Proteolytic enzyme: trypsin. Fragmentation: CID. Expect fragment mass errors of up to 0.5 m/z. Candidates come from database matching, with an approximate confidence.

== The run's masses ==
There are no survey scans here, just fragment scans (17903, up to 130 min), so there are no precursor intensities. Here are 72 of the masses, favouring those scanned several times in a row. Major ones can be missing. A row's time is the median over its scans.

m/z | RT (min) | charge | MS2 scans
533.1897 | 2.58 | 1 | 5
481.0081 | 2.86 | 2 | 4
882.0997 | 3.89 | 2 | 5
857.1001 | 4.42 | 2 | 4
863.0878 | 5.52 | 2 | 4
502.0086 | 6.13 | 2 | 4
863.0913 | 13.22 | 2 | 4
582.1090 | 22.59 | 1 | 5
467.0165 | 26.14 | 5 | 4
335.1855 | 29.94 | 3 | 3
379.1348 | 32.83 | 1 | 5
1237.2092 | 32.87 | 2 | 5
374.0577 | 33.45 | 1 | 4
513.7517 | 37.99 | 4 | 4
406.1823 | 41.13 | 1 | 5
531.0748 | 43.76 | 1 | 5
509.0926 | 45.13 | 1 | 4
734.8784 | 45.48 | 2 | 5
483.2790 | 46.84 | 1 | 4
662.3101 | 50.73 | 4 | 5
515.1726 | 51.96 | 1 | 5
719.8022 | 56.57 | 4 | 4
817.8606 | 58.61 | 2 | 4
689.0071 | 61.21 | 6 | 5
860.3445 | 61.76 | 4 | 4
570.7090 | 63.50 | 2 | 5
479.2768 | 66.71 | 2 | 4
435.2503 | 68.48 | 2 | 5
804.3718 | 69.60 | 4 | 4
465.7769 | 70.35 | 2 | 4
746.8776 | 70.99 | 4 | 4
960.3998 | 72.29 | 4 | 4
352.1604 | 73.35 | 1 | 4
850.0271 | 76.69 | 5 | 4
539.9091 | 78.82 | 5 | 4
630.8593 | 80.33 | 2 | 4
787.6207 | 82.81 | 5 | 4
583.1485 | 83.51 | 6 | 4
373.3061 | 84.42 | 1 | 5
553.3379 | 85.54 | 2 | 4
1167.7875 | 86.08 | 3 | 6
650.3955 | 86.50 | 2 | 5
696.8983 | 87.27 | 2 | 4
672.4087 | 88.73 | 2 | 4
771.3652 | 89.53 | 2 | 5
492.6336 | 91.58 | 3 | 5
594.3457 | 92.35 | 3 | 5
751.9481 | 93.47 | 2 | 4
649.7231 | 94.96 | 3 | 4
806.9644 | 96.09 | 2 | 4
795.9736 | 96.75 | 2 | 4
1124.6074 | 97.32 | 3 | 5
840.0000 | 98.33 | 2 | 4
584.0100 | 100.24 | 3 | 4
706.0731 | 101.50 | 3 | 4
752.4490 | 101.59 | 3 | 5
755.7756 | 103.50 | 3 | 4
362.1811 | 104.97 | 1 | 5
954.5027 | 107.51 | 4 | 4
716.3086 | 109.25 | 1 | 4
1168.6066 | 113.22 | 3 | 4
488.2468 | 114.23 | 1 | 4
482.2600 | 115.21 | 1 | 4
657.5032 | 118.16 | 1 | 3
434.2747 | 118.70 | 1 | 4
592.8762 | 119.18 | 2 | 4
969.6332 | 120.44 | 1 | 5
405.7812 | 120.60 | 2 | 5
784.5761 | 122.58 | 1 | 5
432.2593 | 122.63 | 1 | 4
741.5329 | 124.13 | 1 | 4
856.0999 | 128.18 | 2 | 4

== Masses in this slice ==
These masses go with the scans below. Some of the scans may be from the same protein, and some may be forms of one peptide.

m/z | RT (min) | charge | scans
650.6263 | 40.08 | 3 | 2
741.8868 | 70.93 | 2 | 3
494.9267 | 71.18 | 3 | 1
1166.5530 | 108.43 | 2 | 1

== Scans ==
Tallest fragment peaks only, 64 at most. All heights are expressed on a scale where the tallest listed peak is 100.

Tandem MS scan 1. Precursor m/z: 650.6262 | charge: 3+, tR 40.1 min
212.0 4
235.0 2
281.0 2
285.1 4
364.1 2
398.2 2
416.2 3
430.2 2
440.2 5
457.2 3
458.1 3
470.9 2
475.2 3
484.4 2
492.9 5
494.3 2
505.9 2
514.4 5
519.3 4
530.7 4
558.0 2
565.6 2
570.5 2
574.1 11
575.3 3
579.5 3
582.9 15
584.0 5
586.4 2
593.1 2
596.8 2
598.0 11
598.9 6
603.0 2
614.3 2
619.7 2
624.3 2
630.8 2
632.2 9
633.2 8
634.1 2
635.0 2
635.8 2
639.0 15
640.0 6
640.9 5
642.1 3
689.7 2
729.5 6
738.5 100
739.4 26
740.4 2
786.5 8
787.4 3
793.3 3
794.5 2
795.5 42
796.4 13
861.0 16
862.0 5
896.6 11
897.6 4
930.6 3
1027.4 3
Sequences that fit: {"GTAMNPVDHPHGGGEGRNF": 0.99}
Annotated peaks: 212.0 is b3-18, 514.4 is y10(2+), 582.9 is y11(2+), 598.0 is y17(3+), 738.5 is y14(2+), 793.3 is y8, 795.5 is y15(2+), 861.0 is y16(2+), 896.6 is y17(2+), 930.6 is y9, 1027.4 is y10

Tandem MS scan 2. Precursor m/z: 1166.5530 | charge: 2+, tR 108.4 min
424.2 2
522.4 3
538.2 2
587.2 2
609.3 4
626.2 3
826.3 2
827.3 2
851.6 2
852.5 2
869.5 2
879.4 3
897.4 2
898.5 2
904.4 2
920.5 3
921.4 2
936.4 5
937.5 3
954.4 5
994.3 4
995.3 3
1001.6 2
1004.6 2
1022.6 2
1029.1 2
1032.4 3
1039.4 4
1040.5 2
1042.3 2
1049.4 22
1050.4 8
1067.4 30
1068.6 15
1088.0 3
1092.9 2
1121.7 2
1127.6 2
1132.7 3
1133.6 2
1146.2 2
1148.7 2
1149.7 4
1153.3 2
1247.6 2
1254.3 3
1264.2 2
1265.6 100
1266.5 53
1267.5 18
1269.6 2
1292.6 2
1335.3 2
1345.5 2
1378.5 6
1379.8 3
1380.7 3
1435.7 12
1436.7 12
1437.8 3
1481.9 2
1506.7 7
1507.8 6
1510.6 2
Sequences that fit: {"YWFESLAGIPCDVEIASEFR": 0.90}
Annotated peaks: 538.2 is y4, 609.3 is y5, 626.2 is b4, 826.3 is b6, 869.5 is a7, 879.4 is b7-18, 897.4 is b7, 936.4 is b8-18, 937.5 is b8-18 M+1, 954.4 is b8, 1039.4 is a9, 1049.4 is b9-18, 1067.4 is b9, 1068.6 is b9 M+1, 1247.6 is y11-18, 1265.6 is y11, 1266.5 is y11 M+1, 1378.5 is y12, 1435.7 is y13, 1436.7 is y13 M+1, 1506.7 is y14, 1507.8 is y14 M+1

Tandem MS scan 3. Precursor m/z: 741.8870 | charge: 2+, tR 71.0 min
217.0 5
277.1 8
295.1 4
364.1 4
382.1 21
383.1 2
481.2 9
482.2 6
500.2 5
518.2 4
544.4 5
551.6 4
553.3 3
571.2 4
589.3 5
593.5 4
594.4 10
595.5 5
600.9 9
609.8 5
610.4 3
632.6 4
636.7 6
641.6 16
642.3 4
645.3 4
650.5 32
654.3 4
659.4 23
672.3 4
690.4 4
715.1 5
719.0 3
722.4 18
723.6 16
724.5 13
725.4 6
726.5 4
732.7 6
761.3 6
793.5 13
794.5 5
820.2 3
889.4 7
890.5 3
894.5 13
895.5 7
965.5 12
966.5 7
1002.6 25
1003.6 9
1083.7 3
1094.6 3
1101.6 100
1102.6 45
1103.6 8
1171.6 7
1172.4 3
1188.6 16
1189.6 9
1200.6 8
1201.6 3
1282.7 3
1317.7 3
Sequences that fit: {"SLSTEATAKIVSEF": 0.99}
Annotated peaks: 277.1 is y2-18, 295.1 is y2, 364.1 is y3-18, 382.1 is y3, 383.1 is y3 M+1, 481.2 is y4, 500.2 is b5-18, 518.2 is b5, 571.2 is b6-18, 589.3 is b6, 594.4 is y5, 595.5 is y5 M+1, 650.5 is b13-18(2+), 659.4 is b13(2+), 672.3 is b7-18, 690.4 is b7, 722.4 is y6, 761.3 is b8, 793.5 is y7, 794.5 is y7 M+1, 889.4 is b9, 890.5 is b9 M+1, 894.5 is y8, 895.5 is y8 M+1, 965.5 is y9, 966.5 is y9 M+1, 1002.6 is b10, 1003.6 is b10 M+1, 1083.7 is b11-18, 1094.6 is y10, 1101.6 is b11, 1102.6 is b11 M+1, 1171.6 is b12-17, 1172.4 is b12-17 M+1, 1188.6 is b12, 1189.6 is b12 M+1, 1282.7 is y12, 1317.7 is b13

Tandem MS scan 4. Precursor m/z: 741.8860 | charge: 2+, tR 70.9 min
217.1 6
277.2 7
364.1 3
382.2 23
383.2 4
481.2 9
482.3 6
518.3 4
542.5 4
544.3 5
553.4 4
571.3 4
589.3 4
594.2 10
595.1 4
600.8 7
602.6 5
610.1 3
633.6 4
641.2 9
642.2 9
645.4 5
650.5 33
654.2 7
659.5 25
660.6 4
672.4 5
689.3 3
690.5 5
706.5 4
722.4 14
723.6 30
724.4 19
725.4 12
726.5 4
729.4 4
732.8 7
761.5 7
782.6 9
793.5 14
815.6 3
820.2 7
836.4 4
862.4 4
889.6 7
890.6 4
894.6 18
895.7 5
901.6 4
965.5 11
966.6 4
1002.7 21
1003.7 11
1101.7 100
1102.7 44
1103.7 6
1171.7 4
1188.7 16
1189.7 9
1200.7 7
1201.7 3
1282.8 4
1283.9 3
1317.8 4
Same precursor as scan 3 and at about the same time. Recurring here: scan 3's y3, y4, y5, y6, y7, y8, y9 and y12.
Sequences that fit: {"SLSTEATAKIVSEF": 0.99}
Annotated peaks: 277.2 is y2-18, 364.1 is y3-18, 382.2 is y3, 383.2 is y3 M+1, 481.2 is y4, 518.3 is b5, 571.3 is b6-18, 589.3 is b6, 594.2 is y5, 595.1 is y5 M+1, 650.5 is b13-18(2+), 659.5 is b13(2+), 672.4 is b7-18, 690.5 is b7, 722.4 is y6, 761.5 is b8, 793.5 is y7, 889.6 is b9, 890.6 is b9 M+1, 894.6 is y8, 895.7 is y8 M+1, 965.5 is y9, 966.6 is y9 M+1, 1002.7 is b10, 1003.7 is b10 M+1, 1101.7 is b11, 1102.7 is b11 M+1, 1171.7 is b12-17, 1188.7 is b12, 1189.7 is b12 M+1, 1282.8 is y12, 1283.9 is y12 M+1, 1317.8 is b13

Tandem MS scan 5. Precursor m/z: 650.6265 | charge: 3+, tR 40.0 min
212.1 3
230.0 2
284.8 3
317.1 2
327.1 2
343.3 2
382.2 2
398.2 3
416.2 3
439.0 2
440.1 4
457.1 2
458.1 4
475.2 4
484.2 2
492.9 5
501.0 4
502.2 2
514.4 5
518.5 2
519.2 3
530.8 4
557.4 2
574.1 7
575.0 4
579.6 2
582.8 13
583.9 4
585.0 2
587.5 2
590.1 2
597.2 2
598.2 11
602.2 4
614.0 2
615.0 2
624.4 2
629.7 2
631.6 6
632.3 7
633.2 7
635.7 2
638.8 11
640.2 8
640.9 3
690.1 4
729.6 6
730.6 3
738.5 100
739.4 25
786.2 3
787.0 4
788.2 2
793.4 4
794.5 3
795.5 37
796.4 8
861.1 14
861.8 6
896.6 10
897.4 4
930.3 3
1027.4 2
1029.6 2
The same precursor as scan 1 and at about the same time. Recurring here: scan 1's y10, y10(2+), y11(2+), y14(2+), y15(2+), y16(2+), y17(2+) and y17(3+).
Sequences that fit: {"GTAMNPVDHPHGGGEGRNF": 0.99}
Annotated peaks: 212.1 is b3-18, 458.1 is b5-17, 514.4 is y10(2+), 582.8 is y11(2+), 598.2 is y17(3+), 640.2 is y12(2+), 690.1 is y13(2+), 738.5 is y14(2+), 793.4 is y8, 795.5 is y15(2+), 861.1 is y16(2+), 896.6 is y17(2+), 930.3 is y9, 1027.4 is y10

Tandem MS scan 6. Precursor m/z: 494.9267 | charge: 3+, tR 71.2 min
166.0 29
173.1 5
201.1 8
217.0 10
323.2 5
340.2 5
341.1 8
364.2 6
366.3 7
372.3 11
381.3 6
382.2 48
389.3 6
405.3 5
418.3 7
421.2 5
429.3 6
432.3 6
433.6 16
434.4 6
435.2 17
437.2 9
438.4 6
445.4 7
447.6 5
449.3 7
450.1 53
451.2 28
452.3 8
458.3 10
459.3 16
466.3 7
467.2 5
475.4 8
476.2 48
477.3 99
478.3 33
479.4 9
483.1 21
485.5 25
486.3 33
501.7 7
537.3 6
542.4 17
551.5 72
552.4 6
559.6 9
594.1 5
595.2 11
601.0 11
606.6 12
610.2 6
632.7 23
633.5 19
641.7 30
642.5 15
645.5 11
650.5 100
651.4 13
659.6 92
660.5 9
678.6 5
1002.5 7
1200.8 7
Same neutral mass as scan 4, in a different charge state and at about the same time. The peaks in common include that scan's b10, b13(2+) and y3.
Sequences that fit: {"SLSTEATAKIVSEF": 0.99}
Annotated peaks: 166.0 is y1, 173.1 is a2, 201.1 is b2, 364.2 is y3-18, 372.3 is b8-18(2+), 381.3 is b8(2+), 382.2 is y3, 389.3 is b4, 445.4 is b9(2+), 483.1 is y9(2+), 501.7 is b10(2+), 542.4 is b11-18(2+), 551.5 is b11(2+), 595.2 is b12(2+), 641.7 is y12(2+), 650.5 is b13-18(2+), 659.6 is b13(2+), 1002.5 is b10

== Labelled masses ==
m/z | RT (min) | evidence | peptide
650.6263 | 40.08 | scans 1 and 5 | GTAMNPVDHPHGGGEGRNF
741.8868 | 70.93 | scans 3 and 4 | SLSTEATAKIVSEF
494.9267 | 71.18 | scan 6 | SLSTEATAKIVSEF
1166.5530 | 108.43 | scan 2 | YWFESLAGIPCDVEIASEFR